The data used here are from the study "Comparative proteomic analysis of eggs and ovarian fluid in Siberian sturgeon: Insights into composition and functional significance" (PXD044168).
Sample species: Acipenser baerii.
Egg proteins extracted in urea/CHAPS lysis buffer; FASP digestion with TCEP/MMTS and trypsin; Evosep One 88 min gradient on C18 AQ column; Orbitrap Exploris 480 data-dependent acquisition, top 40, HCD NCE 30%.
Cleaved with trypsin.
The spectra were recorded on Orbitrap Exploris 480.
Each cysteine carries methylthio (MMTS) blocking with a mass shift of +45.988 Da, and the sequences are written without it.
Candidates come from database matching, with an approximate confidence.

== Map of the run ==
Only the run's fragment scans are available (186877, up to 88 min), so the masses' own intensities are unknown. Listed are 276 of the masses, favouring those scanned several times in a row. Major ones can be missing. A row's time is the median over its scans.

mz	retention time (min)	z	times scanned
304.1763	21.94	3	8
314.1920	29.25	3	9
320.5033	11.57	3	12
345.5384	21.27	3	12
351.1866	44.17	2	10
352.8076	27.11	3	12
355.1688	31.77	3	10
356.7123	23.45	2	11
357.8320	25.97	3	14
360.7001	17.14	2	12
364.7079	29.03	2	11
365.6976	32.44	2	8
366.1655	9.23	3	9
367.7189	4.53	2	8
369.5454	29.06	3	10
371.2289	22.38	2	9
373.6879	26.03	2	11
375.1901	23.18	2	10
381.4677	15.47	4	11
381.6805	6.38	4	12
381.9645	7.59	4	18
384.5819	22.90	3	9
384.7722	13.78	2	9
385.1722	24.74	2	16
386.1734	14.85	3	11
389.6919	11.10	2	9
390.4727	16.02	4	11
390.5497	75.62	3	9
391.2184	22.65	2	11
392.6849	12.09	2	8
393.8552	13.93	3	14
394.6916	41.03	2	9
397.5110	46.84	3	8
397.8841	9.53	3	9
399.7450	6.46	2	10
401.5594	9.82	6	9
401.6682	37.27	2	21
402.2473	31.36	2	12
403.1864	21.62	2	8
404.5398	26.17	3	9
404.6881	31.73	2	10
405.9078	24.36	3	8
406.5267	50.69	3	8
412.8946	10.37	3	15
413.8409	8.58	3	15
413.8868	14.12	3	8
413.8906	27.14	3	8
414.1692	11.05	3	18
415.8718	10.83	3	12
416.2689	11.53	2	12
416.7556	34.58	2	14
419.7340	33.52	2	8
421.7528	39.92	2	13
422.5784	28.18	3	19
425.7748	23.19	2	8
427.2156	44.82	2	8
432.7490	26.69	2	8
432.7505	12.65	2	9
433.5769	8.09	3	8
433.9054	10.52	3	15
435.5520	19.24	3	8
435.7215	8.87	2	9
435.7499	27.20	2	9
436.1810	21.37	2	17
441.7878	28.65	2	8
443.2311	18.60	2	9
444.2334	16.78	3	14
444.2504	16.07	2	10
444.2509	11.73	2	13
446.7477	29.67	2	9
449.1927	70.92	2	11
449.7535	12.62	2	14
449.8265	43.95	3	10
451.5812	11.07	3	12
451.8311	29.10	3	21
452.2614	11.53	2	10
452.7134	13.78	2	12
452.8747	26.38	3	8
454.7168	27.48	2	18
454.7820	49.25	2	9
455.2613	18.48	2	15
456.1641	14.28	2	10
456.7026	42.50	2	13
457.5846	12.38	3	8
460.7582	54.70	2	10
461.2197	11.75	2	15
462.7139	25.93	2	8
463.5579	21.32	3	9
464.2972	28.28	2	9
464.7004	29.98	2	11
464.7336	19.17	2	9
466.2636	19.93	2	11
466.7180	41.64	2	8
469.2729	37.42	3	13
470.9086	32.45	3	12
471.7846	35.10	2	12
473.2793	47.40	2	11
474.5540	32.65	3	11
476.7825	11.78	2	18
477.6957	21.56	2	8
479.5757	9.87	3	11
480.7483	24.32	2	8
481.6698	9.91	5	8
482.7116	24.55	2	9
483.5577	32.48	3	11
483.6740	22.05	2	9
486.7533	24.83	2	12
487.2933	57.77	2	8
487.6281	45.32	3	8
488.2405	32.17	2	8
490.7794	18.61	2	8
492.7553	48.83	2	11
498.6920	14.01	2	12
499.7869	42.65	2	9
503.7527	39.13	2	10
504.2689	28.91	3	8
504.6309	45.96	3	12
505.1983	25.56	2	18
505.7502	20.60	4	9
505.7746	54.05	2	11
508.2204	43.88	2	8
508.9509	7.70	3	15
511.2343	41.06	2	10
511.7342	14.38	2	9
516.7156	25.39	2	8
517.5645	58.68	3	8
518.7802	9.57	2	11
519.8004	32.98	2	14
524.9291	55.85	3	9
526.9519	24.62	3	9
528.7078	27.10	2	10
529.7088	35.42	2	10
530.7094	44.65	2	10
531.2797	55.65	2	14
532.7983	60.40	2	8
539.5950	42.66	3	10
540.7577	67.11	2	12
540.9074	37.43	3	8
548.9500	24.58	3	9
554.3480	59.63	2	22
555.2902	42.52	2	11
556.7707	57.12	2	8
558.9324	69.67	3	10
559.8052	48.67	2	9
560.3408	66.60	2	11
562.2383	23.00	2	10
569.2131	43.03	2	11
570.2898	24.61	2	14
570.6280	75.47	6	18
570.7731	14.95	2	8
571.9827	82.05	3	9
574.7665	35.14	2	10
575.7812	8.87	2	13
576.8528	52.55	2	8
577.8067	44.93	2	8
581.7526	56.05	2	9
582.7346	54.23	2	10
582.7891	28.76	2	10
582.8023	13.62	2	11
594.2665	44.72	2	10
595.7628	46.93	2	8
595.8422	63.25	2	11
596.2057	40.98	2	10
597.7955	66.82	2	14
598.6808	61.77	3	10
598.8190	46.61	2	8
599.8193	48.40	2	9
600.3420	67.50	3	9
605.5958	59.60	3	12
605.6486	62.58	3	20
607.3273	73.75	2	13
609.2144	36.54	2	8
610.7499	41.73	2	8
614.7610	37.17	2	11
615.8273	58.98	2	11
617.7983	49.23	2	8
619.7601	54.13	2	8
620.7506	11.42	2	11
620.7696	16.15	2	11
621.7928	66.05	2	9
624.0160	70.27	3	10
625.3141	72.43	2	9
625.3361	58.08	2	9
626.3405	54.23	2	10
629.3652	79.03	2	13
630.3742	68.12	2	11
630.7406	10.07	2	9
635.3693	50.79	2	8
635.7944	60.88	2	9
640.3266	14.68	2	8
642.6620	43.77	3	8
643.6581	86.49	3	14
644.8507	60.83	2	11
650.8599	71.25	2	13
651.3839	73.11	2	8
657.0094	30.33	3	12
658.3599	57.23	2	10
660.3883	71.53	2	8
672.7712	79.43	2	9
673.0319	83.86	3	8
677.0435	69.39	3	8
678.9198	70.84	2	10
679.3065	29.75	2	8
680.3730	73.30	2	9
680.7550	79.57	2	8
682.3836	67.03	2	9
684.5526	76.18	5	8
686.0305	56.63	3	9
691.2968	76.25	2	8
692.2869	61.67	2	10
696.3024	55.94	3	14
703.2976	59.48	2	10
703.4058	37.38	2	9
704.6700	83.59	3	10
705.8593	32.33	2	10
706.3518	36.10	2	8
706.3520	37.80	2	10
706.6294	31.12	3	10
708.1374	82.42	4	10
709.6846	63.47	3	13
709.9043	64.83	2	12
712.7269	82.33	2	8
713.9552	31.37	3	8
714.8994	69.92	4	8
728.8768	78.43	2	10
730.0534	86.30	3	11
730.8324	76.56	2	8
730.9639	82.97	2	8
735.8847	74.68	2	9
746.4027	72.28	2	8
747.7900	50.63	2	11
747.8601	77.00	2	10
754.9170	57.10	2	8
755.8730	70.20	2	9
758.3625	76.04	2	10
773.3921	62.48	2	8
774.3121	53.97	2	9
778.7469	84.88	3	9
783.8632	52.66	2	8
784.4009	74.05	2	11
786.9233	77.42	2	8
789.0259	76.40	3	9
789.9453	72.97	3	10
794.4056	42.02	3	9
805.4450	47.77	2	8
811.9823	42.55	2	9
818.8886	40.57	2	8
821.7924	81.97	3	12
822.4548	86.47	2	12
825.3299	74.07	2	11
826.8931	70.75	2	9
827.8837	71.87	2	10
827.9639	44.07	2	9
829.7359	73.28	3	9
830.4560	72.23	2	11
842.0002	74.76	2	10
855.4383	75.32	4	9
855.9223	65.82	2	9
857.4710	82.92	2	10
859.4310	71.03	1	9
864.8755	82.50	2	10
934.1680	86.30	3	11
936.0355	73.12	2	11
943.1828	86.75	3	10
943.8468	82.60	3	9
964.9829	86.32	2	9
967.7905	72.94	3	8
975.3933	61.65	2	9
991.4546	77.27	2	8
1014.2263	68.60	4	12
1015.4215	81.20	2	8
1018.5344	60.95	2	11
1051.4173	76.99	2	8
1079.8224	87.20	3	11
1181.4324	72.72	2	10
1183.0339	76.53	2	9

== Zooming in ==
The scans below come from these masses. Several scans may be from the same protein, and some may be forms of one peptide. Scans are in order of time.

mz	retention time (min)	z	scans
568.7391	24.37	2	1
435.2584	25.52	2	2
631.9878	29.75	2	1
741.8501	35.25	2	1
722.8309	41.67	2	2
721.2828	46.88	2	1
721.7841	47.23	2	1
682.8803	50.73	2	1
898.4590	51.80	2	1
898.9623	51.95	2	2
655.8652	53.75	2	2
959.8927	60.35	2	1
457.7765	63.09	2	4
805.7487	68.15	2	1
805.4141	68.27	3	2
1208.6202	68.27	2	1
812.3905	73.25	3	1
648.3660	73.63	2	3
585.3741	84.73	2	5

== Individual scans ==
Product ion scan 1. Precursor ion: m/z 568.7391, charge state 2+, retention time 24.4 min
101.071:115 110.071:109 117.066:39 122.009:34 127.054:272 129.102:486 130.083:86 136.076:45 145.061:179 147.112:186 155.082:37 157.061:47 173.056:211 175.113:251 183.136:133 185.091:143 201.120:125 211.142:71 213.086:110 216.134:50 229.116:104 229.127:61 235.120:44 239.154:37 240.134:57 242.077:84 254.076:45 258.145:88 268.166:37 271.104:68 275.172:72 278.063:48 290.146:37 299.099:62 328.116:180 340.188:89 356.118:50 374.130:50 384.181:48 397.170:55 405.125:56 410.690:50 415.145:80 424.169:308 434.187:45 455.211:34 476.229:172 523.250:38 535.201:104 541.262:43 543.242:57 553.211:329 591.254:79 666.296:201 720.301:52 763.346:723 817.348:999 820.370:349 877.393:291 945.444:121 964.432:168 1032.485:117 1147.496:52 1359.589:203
What it could be:
1. GDSGGPLECQK: 0.99
Ion assignments: 147.112 [y1], 275.172 [y2], 424.169 [y3], 553.211 [y4], 666.296 [y5], 763.346 [y6], 820.370 [y7], 410.690 [y7++], 877.393 [y8], 964.432 [y9], 173.056 [b2], 374.130 [b5], 129.102 [y1-H2O], 258.145 [y2-NH3], 535.201 [y4-H2O], 242.077 [b3-H2O], 299.099 [b4-H2O], 356.118 [b5-H2O], 145.061 [a2], 155.082 [int(GP)], 268.166 [int(GPL)], 278.063 [int(CQ)], 340.188 [int(PLE)], 101.071 [Q immonium]

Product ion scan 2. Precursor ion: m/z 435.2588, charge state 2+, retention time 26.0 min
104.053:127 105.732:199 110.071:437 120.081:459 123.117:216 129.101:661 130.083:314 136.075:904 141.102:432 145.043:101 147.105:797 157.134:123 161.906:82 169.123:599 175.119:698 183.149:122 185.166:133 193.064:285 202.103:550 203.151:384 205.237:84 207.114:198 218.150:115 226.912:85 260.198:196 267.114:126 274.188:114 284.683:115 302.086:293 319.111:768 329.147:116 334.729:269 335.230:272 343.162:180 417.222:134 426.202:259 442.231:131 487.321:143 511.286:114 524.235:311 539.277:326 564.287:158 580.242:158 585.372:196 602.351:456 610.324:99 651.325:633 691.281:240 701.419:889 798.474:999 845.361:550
What it could be:
1. APVN[Deamidated]NIIK: 0.90
2. APVNN[Deamidated]IIK: 0.05
Same sequence; the site is what is uncertain.
Ion assignments, taking the likeliest candidate: 260.198 [y2], 487.321 [y4], 602.351 [y5], 701.419 [y6], 798.474 [y7], 610.324 [b6], 129.101 [y1-H2O], 141.102 [a2]

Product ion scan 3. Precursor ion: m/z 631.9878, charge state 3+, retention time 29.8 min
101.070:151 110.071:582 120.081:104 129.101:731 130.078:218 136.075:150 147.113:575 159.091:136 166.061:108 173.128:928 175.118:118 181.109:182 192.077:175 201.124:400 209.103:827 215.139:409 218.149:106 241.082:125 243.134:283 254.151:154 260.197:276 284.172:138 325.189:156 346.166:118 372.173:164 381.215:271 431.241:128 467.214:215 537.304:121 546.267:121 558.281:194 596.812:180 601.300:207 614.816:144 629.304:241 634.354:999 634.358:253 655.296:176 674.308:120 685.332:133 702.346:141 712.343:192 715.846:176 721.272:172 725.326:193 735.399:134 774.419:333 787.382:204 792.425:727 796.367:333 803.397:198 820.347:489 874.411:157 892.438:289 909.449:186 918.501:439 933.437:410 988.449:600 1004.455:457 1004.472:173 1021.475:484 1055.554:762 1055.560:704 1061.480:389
What it could be:
1. KWAGDATGSNLGTPGVYAK with an M+1 precursor: 0.99
Ion assignments: 147.113 [y1], 218.149 [y2], 381.215 [y3], 537.304 [y5], 634.354 [y6], 735.399 [y7], 792.425 [y8], 629.304 [b6], 787.382 [b8], 874.411 [b9], 988.449 [b10], 129.101 [y1-H2O], 201.124 [y2-NH3], 774.419 [y8-H2O], 712.343 [b7-H2O], 254.151 [int(PGV)], 136.075 [Y immonium], 159.091 [W immonium]

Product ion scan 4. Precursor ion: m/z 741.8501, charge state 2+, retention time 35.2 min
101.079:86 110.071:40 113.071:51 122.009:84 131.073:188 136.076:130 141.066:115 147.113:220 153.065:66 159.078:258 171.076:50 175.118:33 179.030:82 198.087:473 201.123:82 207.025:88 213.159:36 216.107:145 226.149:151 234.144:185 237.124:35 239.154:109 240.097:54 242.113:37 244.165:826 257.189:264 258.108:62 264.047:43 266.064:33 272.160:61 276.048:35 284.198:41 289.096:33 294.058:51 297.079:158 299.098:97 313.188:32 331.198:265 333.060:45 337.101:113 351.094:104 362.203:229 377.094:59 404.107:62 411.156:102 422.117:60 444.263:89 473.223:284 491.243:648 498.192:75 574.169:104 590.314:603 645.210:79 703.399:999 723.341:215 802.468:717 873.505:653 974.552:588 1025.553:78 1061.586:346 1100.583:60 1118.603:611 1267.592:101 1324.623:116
What it could be:
1. ASGCGSTAVLVEQSK: 0.99
Ion assignments: 147.113 [y1], 234.144 [y2], 362.203 [y3], 491.243 [y4], 590.314 [y5], 703.399 [y6], 802.468 [y7], 873.505 [y8], 974.552 [y9], 1061.586 [y10], 1118.603 [y11], 1267.592 [y12], 1324.623 [y13], 159.078 [b2], 422.117 [b5], 141.066 [b2-H2O], 198.087 [b3-H2O], 404.107 [b5-H2O], 179.030 [int(GC-CO)], 207.025 [int(GC)], 213.159 [int(VL)], 240.097 [int(EQ-H2O)], 258.108 [int(EQ)], 264.047 [int(GCG)], 272.160 [int(TAV)], 276.048 [int(SGC-H2O)], 284.198 [int(AVL)], 294.058 [int(SGC)]

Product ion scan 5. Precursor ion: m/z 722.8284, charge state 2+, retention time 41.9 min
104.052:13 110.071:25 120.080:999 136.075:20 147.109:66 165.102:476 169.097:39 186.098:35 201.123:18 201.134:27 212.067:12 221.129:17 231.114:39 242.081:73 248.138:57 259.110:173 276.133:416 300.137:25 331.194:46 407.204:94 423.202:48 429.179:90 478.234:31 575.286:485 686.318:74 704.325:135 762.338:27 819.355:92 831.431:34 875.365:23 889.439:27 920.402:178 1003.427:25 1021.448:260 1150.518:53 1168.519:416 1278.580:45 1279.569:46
What it could be:
1. FQFTTDEPAMEK with an M+1 precursor: 0.99
Ion assignments: 478.234 [y4], 575.286 [y5], 704.325 [y6], 819.355 [y7], 920.402 [y8], 1021.448 [y9], 276.133 [b2], 423.202 [b3], 686.318 [y6-H2O], 1150.518 [y10-H2O], 1278.580 [y11-H2O], 259.110 [b2-NH3], 248.138 [a2], 169.097 [int(PA)], 300.137 [int(PAM)], 429.179 [int(EPAM)], 104.052 [M immonium], 120.080 [F immonium]

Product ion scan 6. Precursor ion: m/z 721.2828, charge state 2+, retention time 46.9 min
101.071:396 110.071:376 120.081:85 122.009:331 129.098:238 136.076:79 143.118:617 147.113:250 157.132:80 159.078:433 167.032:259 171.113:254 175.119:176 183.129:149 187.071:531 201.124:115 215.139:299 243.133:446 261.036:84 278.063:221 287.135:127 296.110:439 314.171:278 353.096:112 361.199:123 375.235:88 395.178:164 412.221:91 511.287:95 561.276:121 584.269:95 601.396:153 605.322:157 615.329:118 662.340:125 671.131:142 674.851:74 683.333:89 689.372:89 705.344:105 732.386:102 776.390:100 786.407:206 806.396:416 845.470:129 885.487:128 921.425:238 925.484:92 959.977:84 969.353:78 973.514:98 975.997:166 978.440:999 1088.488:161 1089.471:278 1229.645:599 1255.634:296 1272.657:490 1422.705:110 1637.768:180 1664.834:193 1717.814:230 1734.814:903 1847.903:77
What it could be:
1. DACQGDSGGPLVCK: 0.99
Ion assignments: 147.113 [y1], 296.110 [y2], 395.178 [y3], 605.322 [y5], 662.340 [y6], 806.396 [y8], 921.425 [y9], 978.440 [y10], 187.071 [b2], 1088.488 [y11-H2O], 1089.471 [y11-NH3], 159.078 [a2], 101.071 [Q immonium]

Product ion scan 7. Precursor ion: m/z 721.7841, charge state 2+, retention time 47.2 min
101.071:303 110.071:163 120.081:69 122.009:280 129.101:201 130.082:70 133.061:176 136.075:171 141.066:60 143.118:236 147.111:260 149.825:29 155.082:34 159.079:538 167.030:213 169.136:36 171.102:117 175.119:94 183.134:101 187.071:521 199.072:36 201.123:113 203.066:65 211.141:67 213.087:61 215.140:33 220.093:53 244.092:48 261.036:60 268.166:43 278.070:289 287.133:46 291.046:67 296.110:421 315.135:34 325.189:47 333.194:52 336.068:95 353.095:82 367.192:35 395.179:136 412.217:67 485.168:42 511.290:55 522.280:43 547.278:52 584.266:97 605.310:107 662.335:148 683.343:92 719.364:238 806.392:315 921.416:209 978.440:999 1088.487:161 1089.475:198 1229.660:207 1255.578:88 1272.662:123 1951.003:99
What it could be:
1. DACQGDSGGPLVCK with an M+1 precursor: 0.99
Ion assignments: 147.111 [y1], 296.110 [y2], 395.179 [y3], 605.310 [y5], 662.335 [y6], 719.364 [y7], 806.392 [y8], 921.416 [y9], 978.440 [y10], 187.071 [b2], 336.068 [b3], 129.101 [y1-H2O], 1088.487 [y11-H2O], 1089.475 [y11-NH3], 159.079 [a2], 155.082 [int(GP)], 203.066 [int(DS)], 268.166 [int(GPL)], 325.189 [int(GGPL)], 101.071 [Q immonium]

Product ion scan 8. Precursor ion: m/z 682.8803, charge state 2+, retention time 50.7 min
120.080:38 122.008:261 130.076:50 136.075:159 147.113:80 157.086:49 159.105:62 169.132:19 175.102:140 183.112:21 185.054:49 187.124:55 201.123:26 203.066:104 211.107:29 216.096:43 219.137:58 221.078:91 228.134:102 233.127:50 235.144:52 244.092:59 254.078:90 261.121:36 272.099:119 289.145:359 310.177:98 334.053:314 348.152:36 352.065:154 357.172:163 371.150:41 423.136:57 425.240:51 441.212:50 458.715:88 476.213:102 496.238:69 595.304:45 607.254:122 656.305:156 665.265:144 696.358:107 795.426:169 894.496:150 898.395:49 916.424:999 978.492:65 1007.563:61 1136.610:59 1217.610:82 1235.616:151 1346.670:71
What it could be:
1. INELVVTVGEYK with an M+1 precursor: 0.99
Ion assignments: 147.113 [y1], 310.177 [y2], 496.238 [y4], 595.304 [y5], 696.358 [y6], 795.426 [y7], 894.496 [y8], 1007.563 [y9], 1136.610 [y10], 228.134 [b2], 357.172 [b3], 211.107 [b2-NH3], 136.075 [Y immonium]

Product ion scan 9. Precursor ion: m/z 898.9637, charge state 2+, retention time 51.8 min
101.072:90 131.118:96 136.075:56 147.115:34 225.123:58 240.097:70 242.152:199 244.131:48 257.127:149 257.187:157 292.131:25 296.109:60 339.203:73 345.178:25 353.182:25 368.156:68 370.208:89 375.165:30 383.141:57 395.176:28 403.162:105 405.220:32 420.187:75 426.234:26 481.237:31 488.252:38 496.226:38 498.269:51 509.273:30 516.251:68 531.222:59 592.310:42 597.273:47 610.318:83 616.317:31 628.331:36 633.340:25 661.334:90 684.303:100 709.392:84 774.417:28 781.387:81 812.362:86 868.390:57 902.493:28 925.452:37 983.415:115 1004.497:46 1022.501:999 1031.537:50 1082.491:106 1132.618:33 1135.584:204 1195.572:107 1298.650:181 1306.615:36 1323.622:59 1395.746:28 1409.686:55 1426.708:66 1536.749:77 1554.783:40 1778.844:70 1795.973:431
What it could be:
1. LQQQYIPIQSTTVCK with an M+1 precursor: 0.99
Ion assignments: 147.115 [y1], 296.109 [y2], 395.176 [y3], 496.226 [y4], 597.273 [y5], 684.303 [y6], 812.362 [y7], 925.452 [y8], 1022.501 [y9], 1135.584 [y10], 1298.650 [y11], 1426.708 [y12], 1554.783 [y13], 242.152 [b2], 370.208 [b3], 498.269 [b4], 661.334 [b5], 774.417 [b6], 1004.497 [y9-H2O], 1409.686 [y12-NH3], 1536.749 [y13-H2O], 225.123 [b2-NH3], 353.182 [b3-NH3], 481.237 [b4-NH3], 633.340 [a5], 257.127 [int(QQ)], 292.131 [int(QY)], 339.203 [int(PIQ)], 420.187 [int(QQY)], 426.234 [int(PIQS)], 628.331 [int(PIQSTT)], 101.072 [Q immonium], 136.075 [Y immonium]

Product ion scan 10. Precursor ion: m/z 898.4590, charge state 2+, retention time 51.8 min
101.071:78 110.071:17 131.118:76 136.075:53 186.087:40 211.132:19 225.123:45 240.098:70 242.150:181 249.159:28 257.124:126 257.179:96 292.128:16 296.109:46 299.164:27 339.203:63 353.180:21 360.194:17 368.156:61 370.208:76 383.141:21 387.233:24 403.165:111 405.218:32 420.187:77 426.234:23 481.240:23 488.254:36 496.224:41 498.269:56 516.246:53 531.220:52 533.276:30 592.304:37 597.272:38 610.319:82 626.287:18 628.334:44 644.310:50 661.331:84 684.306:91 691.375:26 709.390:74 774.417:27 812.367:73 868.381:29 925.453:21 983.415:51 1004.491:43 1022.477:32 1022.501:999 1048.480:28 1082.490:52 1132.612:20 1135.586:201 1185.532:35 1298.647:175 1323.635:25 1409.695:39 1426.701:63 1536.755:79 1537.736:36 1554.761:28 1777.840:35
What it could be:
1. LQQQYIPIQSTTVCK: 0.99
Ion assignments: 296.109 [y2], 496.224 [y4], 597.272 [y5], 684.306 [y6], 812.367 [y7], 925.453 [y8], 1022.501 [y9], 1135.586 [y10], 1298.647 [y11], 1426.701 [y12], 1554.761 [y13], 242.150 [b2], 370.208 [b3], 498.269 [b4], 661.331 [b5], 774.417 [b6], 1004.491 [y9-H2O], 1409.695 [y12-NH3], 1536.755 [y13-H2O], 1537.736 [y13-NH3], 225.123 [b2-NH3], 353.180 [b3-NH3], 481.240 [b4-NH3], 644.310 [b5-NH3], 257.124 [int(QQ)], 292.128 [int(QY)], 339.203 [int(PIQ)], 420.187 [int(QQY)], 426.234 [int(PIQS)], 628.334 [int(PIQSTT)], 101.071 [Q immonium], 136.075 [Y immonium]

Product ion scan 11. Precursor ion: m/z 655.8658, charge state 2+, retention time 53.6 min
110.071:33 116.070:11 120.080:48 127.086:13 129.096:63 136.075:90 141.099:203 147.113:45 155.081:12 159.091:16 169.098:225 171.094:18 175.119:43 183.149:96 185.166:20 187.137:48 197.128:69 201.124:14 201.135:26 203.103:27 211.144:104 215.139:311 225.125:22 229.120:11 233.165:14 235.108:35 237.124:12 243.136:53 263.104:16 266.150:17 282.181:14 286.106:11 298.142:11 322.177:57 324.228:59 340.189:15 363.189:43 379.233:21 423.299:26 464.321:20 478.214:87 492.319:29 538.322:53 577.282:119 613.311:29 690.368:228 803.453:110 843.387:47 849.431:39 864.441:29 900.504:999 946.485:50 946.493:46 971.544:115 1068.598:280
What it could be:
1. ELPAPLLVDTDK: 0.99
Ion assignments: 147.113 [y1], 363.189 [y3], 478.214 [y4], 577.282 [y5], 690.368 [y6], 803.453 [y7], 900.504 [y8], 971.544 [y9], 1068.598 [y10], 243.136 [b2], 340.189 [b3], 225.125 [b2-H2O], 322.177 [b3-H2O], 215.139 [a2], 169.098 [int(PA)], 183.149 [int(LP-CO)], 211.144 [int(LP)], 266.150 [int(PAP)], 282.181 [int(LPA)], 324.228 [int(PLL)], 379.233 [int(LPAP)], 423.299 [int(PLLV)], 492.319 [int(PAPLL)], 538.322 [int(PLLVD)]

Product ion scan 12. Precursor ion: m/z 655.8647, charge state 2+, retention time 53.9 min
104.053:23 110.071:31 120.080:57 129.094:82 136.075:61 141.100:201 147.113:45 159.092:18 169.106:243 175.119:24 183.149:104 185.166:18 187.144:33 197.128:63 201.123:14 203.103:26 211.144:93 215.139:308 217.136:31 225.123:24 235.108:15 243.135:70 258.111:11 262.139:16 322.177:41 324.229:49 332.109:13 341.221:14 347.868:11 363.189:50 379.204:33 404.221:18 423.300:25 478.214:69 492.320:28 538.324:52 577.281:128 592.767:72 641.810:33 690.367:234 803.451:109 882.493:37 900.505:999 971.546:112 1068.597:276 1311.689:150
Same precursor as scan 11 and at about the same time. Recurring here: scan 11's y3, y4, y5, y6, y7, y8, y9 and y10.
What it could be:
1. ELPAPLLVDTDK: 0.99
Ion assignments: 147.113 [y1], 262.139 [y2], 363.189 [y3], 478.214 [y4], 577.281 [y5], 690.367 [y6], 803.451 [y7], 900.505 [y8], 971.546 [y9], 1068.597 [y10], 243.135 [b2], 882.493 [y8-H2O], 225.123 [b2-H2O], 322.177 [b3-H2O], 215.139 [a2], 183.149 [int(LP-CO)], 211.144 [int(LP)], 324.229 [int(PLL)], 332.109 [int(DTD)], 423.300 [int(PLLV)], 492.320 [int(PAPLL)], 538.324 [int(PLLVD)]

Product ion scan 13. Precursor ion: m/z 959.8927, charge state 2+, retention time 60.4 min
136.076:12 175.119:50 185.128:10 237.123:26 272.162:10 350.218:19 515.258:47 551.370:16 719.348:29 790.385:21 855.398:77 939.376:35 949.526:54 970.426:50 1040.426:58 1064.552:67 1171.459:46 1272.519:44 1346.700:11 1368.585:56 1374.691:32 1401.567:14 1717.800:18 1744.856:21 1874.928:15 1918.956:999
What it could be:
1. LASMDETMTCAGFPEGGR: 0.99
Ion assignments: 175.119 [y1], 515.258 [y5], 719.348 [y7], 790.385 [y8], 939.376 [y9], 1040.426 [y10], 1171.459 [y11], 1272.519 [y12], 1401.567 [y13], 185.128 [b2], 272.162 [b3]

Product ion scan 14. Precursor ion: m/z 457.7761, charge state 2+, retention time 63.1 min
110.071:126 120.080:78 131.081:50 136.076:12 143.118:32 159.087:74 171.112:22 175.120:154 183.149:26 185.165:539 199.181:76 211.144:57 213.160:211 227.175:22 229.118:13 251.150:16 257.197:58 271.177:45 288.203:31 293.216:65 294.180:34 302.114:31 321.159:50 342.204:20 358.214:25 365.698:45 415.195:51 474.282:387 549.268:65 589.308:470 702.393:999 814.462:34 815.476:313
What it could be:
1. VLIDWIR: 0.99
Ion assignments: 175.120 [y1], 288.203 [y2], 474.282 [y3], 589.308 [y4], 702.393 [y5], 815.476 [y6], 213.160 [b2], 271.177 [y2-NH3], 185.165 [a2], 199.181 [int(LI-CO)], 227.175 [int(LI)], 229.118 [int(ID)], 302.114 [int(DW)], 342.204 [int(LID)], 415.195 [int(IDW)]

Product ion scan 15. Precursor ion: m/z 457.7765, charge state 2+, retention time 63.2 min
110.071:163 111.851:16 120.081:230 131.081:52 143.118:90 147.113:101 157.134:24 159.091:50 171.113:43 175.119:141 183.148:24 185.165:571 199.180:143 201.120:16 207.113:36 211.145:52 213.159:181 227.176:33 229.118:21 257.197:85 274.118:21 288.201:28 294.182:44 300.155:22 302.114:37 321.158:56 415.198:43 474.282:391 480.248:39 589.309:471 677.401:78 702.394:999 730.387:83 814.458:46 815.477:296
The same precursor as scan 14 and at about the same time. Shared peaks include that scan's b2, y1, y2, y3, y4, y5 and y6.
What it could be:
1. VLIDWIR: 0.99
Ion assignments: 175.119 [y1], 288.201 [y2], 474.282 [y3], 589.309 [y4], 702.394 [y5], 815.477 [y6], 213.159 [b2], 185.165 [a2], 199.180 [int(LI-CO)], 227.176 [int(LI)], 229.118 [int(ID)], 274.118 [int(DW-CO)], 302.114 [int(DW)], 415.198 [int(IDW)], 159.091 [W immonium]

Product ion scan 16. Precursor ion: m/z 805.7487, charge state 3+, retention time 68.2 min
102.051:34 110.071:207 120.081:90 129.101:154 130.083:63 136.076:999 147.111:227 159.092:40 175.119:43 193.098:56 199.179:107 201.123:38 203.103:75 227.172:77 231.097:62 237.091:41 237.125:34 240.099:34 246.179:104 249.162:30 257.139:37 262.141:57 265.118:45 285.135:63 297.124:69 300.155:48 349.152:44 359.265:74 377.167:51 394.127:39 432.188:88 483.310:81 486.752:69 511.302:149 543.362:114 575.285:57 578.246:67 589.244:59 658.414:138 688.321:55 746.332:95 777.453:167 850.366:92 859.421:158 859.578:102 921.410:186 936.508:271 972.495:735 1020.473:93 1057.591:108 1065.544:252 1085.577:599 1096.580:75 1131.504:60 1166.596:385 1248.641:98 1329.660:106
What it could be:
1. IIFHPSYNLYTEDYDLALVK with an M+1 precursor: 0.99
Ion assignments: 147.111 [y1], 246.179 [y2], 359.265 [y3], 658.414 [y6], 936.508 [y8], 1065.544 [y9], 1166.596 [y10], 1329.660 [y11], 227.172 [b2], 511.302 [b4], 972.495 [b8], 486.752 [b8++], 1085.577 [b9], 1248.641 [b10], 129.101 [y1-H2O], 575.285 [y10-NH3++], 199.179 [a2], 483.310 [a4], 203.103 [int(TE-CO)], 231.097 [int(TE)], 237.125 [int(YT-CO)], 257.139 [int(FH-CO)], 265.118 [int(YT)], 285.135 [int(FH)], 300.155 [int(DLA)], 394.127 [int(DYD)], 110.071 [H immonium], 120.081 [F immonium], 136.076 [Y immonium]

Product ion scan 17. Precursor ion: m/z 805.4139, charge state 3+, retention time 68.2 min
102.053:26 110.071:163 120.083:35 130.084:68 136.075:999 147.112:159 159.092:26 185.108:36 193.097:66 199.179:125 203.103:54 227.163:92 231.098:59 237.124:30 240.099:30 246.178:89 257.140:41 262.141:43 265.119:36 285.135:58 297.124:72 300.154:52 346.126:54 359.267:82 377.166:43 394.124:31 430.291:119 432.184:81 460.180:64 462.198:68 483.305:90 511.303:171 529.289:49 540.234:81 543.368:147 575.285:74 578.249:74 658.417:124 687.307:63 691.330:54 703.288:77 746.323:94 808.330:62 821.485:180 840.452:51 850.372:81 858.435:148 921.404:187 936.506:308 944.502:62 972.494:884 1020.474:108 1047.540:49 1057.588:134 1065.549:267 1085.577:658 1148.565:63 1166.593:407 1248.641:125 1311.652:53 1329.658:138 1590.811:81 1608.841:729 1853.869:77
What it could be:
1. IIFHPSYNLYTEDYDLALVK: 0.99
Ion assignments: 147.112 [y1], 246.178 [y2], 359.267 [y3], 658.417 [y6], 821.485 [y7], 936.506 [y8], 1065.549 [y9], 1166.593 [y10], 1329.658 [y11], 511.303 [b4], 972.494 [b8], 1085.577 [b9], 1248.641 [b10], 130.084 [y1-NH3], 1047.540 [y9-H2O], 575.285 [y10-NH3++], 1311.652 [y11-H2O], 840.452 [b7-H2O], 199.179 [a2], 483.305 [a4], 944.502 [a8], 1057.588 [a9], 203.103 [int(TE-CO)], 231.098 [int(TE)], 237.124 [int(YT-CO)], 257.140 [int(FH-CO)], 265.119 [int(YT)], 285.135 [int(FH)], 300.154 [int(DLA)], 346.126 [int(TED)], 394.124 [int(DYD)], 462.198 [int(PSYN)], 110.071 [H immonium], 120.083 [F immonium], 136.075 [Y immonium]

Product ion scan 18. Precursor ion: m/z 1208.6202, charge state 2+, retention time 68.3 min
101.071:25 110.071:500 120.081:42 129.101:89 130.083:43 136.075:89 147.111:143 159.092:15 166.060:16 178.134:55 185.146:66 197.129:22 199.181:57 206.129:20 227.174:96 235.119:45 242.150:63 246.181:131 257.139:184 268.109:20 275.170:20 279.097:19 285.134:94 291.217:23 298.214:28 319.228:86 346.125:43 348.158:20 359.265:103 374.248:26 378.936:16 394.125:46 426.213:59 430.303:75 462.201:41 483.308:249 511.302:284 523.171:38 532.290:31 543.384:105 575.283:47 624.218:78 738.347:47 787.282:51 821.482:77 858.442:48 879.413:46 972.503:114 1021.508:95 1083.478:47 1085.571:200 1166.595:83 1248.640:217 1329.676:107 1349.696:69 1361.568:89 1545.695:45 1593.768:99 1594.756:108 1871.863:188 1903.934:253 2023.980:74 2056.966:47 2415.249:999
What it could be:
1. IIFHPSYNLYTEDYDLALVK with an M+2 precursor: 0.99
Ion assignments: 147.111 [y1], 246.181 [y2], 359.265 [y3], 430.303 [y4], 543.384 [y5], 821.482 [y7], 1166.595 [y10], 1329.676 [y11], 1903.934 [y16], 227.174 [b2], 374.248 [b3], 511.302 [b4], 858.442 [b7], 972.503 [b8], 1085.571 [b9], 1248.640 [b10], 1349.696 [b11], 1593.768 [b13], 1871.863 [b15], 129.101 [y1-H2O], 575.283 [y10-NH3++], 2023.980 [y17-NH3], 199.181 [a2], 483.308 [a4], 235.119 [int(HP)], 257.139 [int(FH-CO)], 279.097 [int(DY)], 285.134 [int(FH)], 298.214 [int(LAL)], 346.125 [int(TED)], 348.158 [int(PSY)], 394.125 [int(DYD)], 462.201 [int(PSYN)], 523.171 [int(EDYD)], 738.347 [int(PSYNLY)], 110.071 [H immonium], 120.081 [F immonium], 136.075 [Y immonium]

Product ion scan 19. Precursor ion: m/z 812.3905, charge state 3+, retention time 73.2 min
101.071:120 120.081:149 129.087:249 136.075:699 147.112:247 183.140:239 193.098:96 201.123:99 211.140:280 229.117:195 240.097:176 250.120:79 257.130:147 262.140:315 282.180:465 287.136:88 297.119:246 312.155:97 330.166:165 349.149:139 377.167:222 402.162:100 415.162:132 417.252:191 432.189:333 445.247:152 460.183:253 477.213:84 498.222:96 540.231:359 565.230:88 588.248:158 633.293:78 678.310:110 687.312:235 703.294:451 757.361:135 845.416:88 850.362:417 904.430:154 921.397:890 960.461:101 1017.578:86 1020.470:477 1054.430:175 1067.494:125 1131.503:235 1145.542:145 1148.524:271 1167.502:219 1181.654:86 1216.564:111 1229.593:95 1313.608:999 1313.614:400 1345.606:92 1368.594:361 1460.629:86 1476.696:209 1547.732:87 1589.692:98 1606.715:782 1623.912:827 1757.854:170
What it could be:
1. IDTANYPLAYPANADCHWLIK: 0.99
Ion assignments: 147.112 [y1], 845.416 [y6], 960.461 [y7], 1145.542 [y9], 1216.564 [y10], 1313.614 [y11], 1476.696 [y12], 1547.732 [y13], 1757.854 [y15], 229.117 [b2], 330.166 [b3], 678.310 [b6], 312.155 [b3-H2O], 498.222 [b5-NH3], 757.361 [b7-H2O], 201.123 [a2], 282.180 [int(PLA)], 287.136 [int(TAN)], 349.149 [int(ANY)], 402.162 [int(DTAN)], 445.247 [int(YPLA)], 136.075 [Y immonium]
Likely also present: QQGYQVAFYYDDK (2+, m/z 812.87): 262.140 [y2], 377.167 [y3], 477.213 [b4], 540.231 [y4], 703.294 [y5], 850.362 [y6], 921.397 [y7], 1020.470 [y8], 1148.524 [y9]

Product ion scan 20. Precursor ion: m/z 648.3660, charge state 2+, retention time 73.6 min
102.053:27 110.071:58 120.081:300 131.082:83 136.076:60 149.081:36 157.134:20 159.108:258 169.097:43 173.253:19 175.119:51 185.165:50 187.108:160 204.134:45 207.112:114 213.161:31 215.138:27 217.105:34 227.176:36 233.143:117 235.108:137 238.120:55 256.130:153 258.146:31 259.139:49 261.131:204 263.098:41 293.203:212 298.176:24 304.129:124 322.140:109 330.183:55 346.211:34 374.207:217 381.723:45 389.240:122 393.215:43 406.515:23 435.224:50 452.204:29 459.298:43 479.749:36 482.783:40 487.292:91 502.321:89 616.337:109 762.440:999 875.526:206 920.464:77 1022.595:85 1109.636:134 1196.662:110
What it could be:
1. VSSFLPYILEK: 0.99
Ion assignments: 389.240 [y3], 502.321 [y4], 762.440 [y6], 381.723 [y6++], 875.526 [y7], 1022.595 [y8], 1109.636 [y9], 1196.662 [y10], 187.108 [b2], 258.146 [y2-H2O], 169.097 [b2-H2O], 256.130 [b3-H2O], 207.112 [int(SF-CO)], 227.176 [int(IL)], 235.108 [int(SF)], 304.129 [int(SSF-H2O)], 322.140 [int(SSF)], 374.207 [int(LPY)], 435.224 [int(SSFL)], 487.292 [int(LPYI)], 616.337 [int(PYILE)], 120.081 [F immonium], 136.076 [Y immonium]

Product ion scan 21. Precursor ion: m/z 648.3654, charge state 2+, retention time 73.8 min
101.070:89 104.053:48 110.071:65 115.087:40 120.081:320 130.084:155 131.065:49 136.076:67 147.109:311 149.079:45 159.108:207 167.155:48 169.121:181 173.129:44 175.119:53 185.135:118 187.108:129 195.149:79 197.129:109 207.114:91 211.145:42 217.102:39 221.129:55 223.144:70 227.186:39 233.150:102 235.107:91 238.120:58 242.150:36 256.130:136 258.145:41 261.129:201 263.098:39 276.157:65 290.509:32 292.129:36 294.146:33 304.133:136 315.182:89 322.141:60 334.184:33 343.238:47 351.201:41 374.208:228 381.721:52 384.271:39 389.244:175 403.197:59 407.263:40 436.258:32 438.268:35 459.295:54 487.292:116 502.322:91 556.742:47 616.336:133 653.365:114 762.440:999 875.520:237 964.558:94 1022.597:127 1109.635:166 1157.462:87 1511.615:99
Same precursor as scan 20 and at about the same time. Recurring here: scan 20's b2, y3, y4, y6, y6++, y7, y8 and y9.
What it could be:
1. VSSFLPYILEK: 0.99
Ion assignments: 276.157 [y2], 389.244 [y3], 502.322 [y4], 762.440 [y6], 381.721 [y6++], 875.520 [y7], 438.268 [y7++], 1022.597 [y8], 1109.635 [y9], 187.108 [b2], 130.084 [y1-NH3], 258.145 [y2-H2O], 256.130 [b3-H2O], 403.197 [b4-H2O], 207.114 [int(SF-CO)], 211.145 [int(LP)], 235.107 [int(SF)], 304.133 [int(SSF-H2O)], 322.141 [int(SSF)], 374.208 [int(LPY)], 487.292 [int(LPYI)], 616.336 [int(PYILE)], 120.081 [F immonium], 136.076 [Y immonium]

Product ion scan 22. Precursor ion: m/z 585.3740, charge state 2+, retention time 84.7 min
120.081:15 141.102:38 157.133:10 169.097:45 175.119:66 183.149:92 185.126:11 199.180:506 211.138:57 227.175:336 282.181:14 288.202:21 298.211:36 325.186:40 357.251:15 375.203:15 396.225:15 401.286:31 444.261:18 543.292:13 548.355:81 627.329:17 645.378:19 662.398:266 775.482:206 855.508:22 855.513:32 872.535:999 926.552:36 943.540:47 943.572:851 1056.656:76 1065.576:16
What it could be:
1. IIAPLNFIIR: 0.99
Ion assignments: 175.119 [y1], 288.202 [y2], 401.286 [y3], 548.355 [y4], 662.398 [y5], 775.482 [y6], 872.535 [y7], 943.572 [y8], 1056.656 [y9], 227.175 [b2], 298.211 [b3], 855.508 [y7-NH3], 926.552 [y8-NH3], 199.180 [a2], 141.102 [int(AP-CO)], 157.133 [int(IA-CO)], 169.097 [int(AP)], 185.126 [int(IA)], 282.181 [int(IAP)], 325.186 [int(PLN)], 375.203 [int(LNF)], 396.225 [int(APLN)], 120.081 [F immonium]

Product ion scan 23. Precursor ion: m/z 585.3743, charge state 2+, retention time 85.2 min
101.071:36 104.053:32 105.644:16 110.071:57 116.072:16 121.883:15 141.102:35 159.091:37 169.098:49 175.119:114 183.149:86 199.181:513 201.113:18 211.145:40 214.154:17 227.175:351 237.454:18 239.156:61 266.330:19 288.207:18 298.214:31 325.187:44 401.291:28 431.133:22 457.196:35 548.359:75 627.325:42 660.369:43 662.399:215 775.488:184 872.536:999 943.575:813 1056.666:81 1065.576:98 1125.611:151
The same precursor as scan 22 and at about the same time. Shared peaks include that scan's y2, y3, y4, y5, y6, y7, y8 and y9.
What it could be:
1. IIAPLNFIIR: 0.99
Ion assignments: 175.119 [y1], 288.207 [y2], 401.291 [y3], 548.359 [y4], 662.399 [y5], 775.488 [y6], 872.536 [y7], 943.575 [y8], 1056.666 [y9], 227.175 [b2], 298.214 [b3], 199.181 [a2], 141.102 [int(AP-CO)], 169.098 [int(AP)], 183.149 [int(PL-CO)], 211.145 [int(PL)], 325.187 [int(PLN)]

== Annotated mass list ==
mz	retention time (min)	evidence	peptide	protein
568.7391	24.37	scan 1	GDSGGPLECQK	a variant or close relative of Ovochymase-2 (A0A444UM21)
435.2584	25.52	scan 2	APVN[Deamidated]NIIK (site uncertain)	Ovochymase-2 (A0A444UM21)
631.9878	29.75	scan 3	KWAGDATGSNLGTPGVYAK with an M+1 precursor	Ovochymase-2 (A0A444UM21)
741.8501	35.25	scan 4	ASGCGSTAVLVEQSK	a variant or close relative of Ovochymase-2 (A0A444UM21)
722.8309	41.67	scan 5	FQFTTDEPAMEK with an M+1 precursor	Ovochymase-2 (A0A444UM21)
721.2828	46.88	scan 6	DACQGDSGGPLVCK	Ovochymase-2 (A0A444UM21)
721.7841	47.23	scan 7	DACQGDSGGPLVCK with an M+1 precursor	Ovochymase-2 (A0A444UM21)
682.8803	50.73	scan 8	INELVVTVGEYK with an M+1 precursor	Ovochymase-2 (A0A444UM21)
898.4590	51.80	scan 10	LQQQYIPIQSTTVCK	Ovochymase-2 (A0A444UM21)
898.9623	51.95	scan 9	LQQQYIPIQSTTVCK with an M+1 precursor	Ovochymase-2 (A0A444UM21)
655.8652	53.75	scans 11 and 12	ELPAPLLVDTDK	Ovochymase-2 (A0A444UM21)
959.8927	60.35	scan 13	LASMDETMTCAGFPEGGR	Ovochymase-2 (A0A444UM21)
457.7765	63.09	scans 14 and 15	VLIDWIR	Ovochymase-2 (A0A444UM21)
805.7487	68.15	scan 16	IIFHPSYNLYTEDYDLALVK with an M+1 precursor	Ovochymase-2 (A0A444UM21)
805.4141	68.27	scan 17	IIFHPSYNLYTEDYDLALVK	Ovochymase-2 (A0A444UM21)
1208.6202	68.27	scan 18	IIFHPSYNLYTEDYDLALVK with an M+2 precursor	Ovochymase-2 (A0A444UM21)
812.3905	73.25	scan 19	IDTANYPLAYPANADCHWLIK	Ovochymase-2 (A0A444UM21)
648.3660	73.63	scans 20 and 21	VSSFLPYILEK	Ovochymase-2 (A0A444UM21)
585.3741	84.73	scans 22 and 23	IIAPLNFIIR	a variant or close relative of Ovochymase-2 (A0A444UM21)

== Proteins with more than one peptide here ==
- Scans 1, 2, 3, 4, 5, 6, 7, 8, 9, 10, 11, 12, 13, 14, 15, 16, 17, 18, 19, 20, 21, 22 and 23: 15 peptides of Ovochymase-2 (EOD39_12061, A0A444UM21, Acipenser ruthenus) or of its close relatives.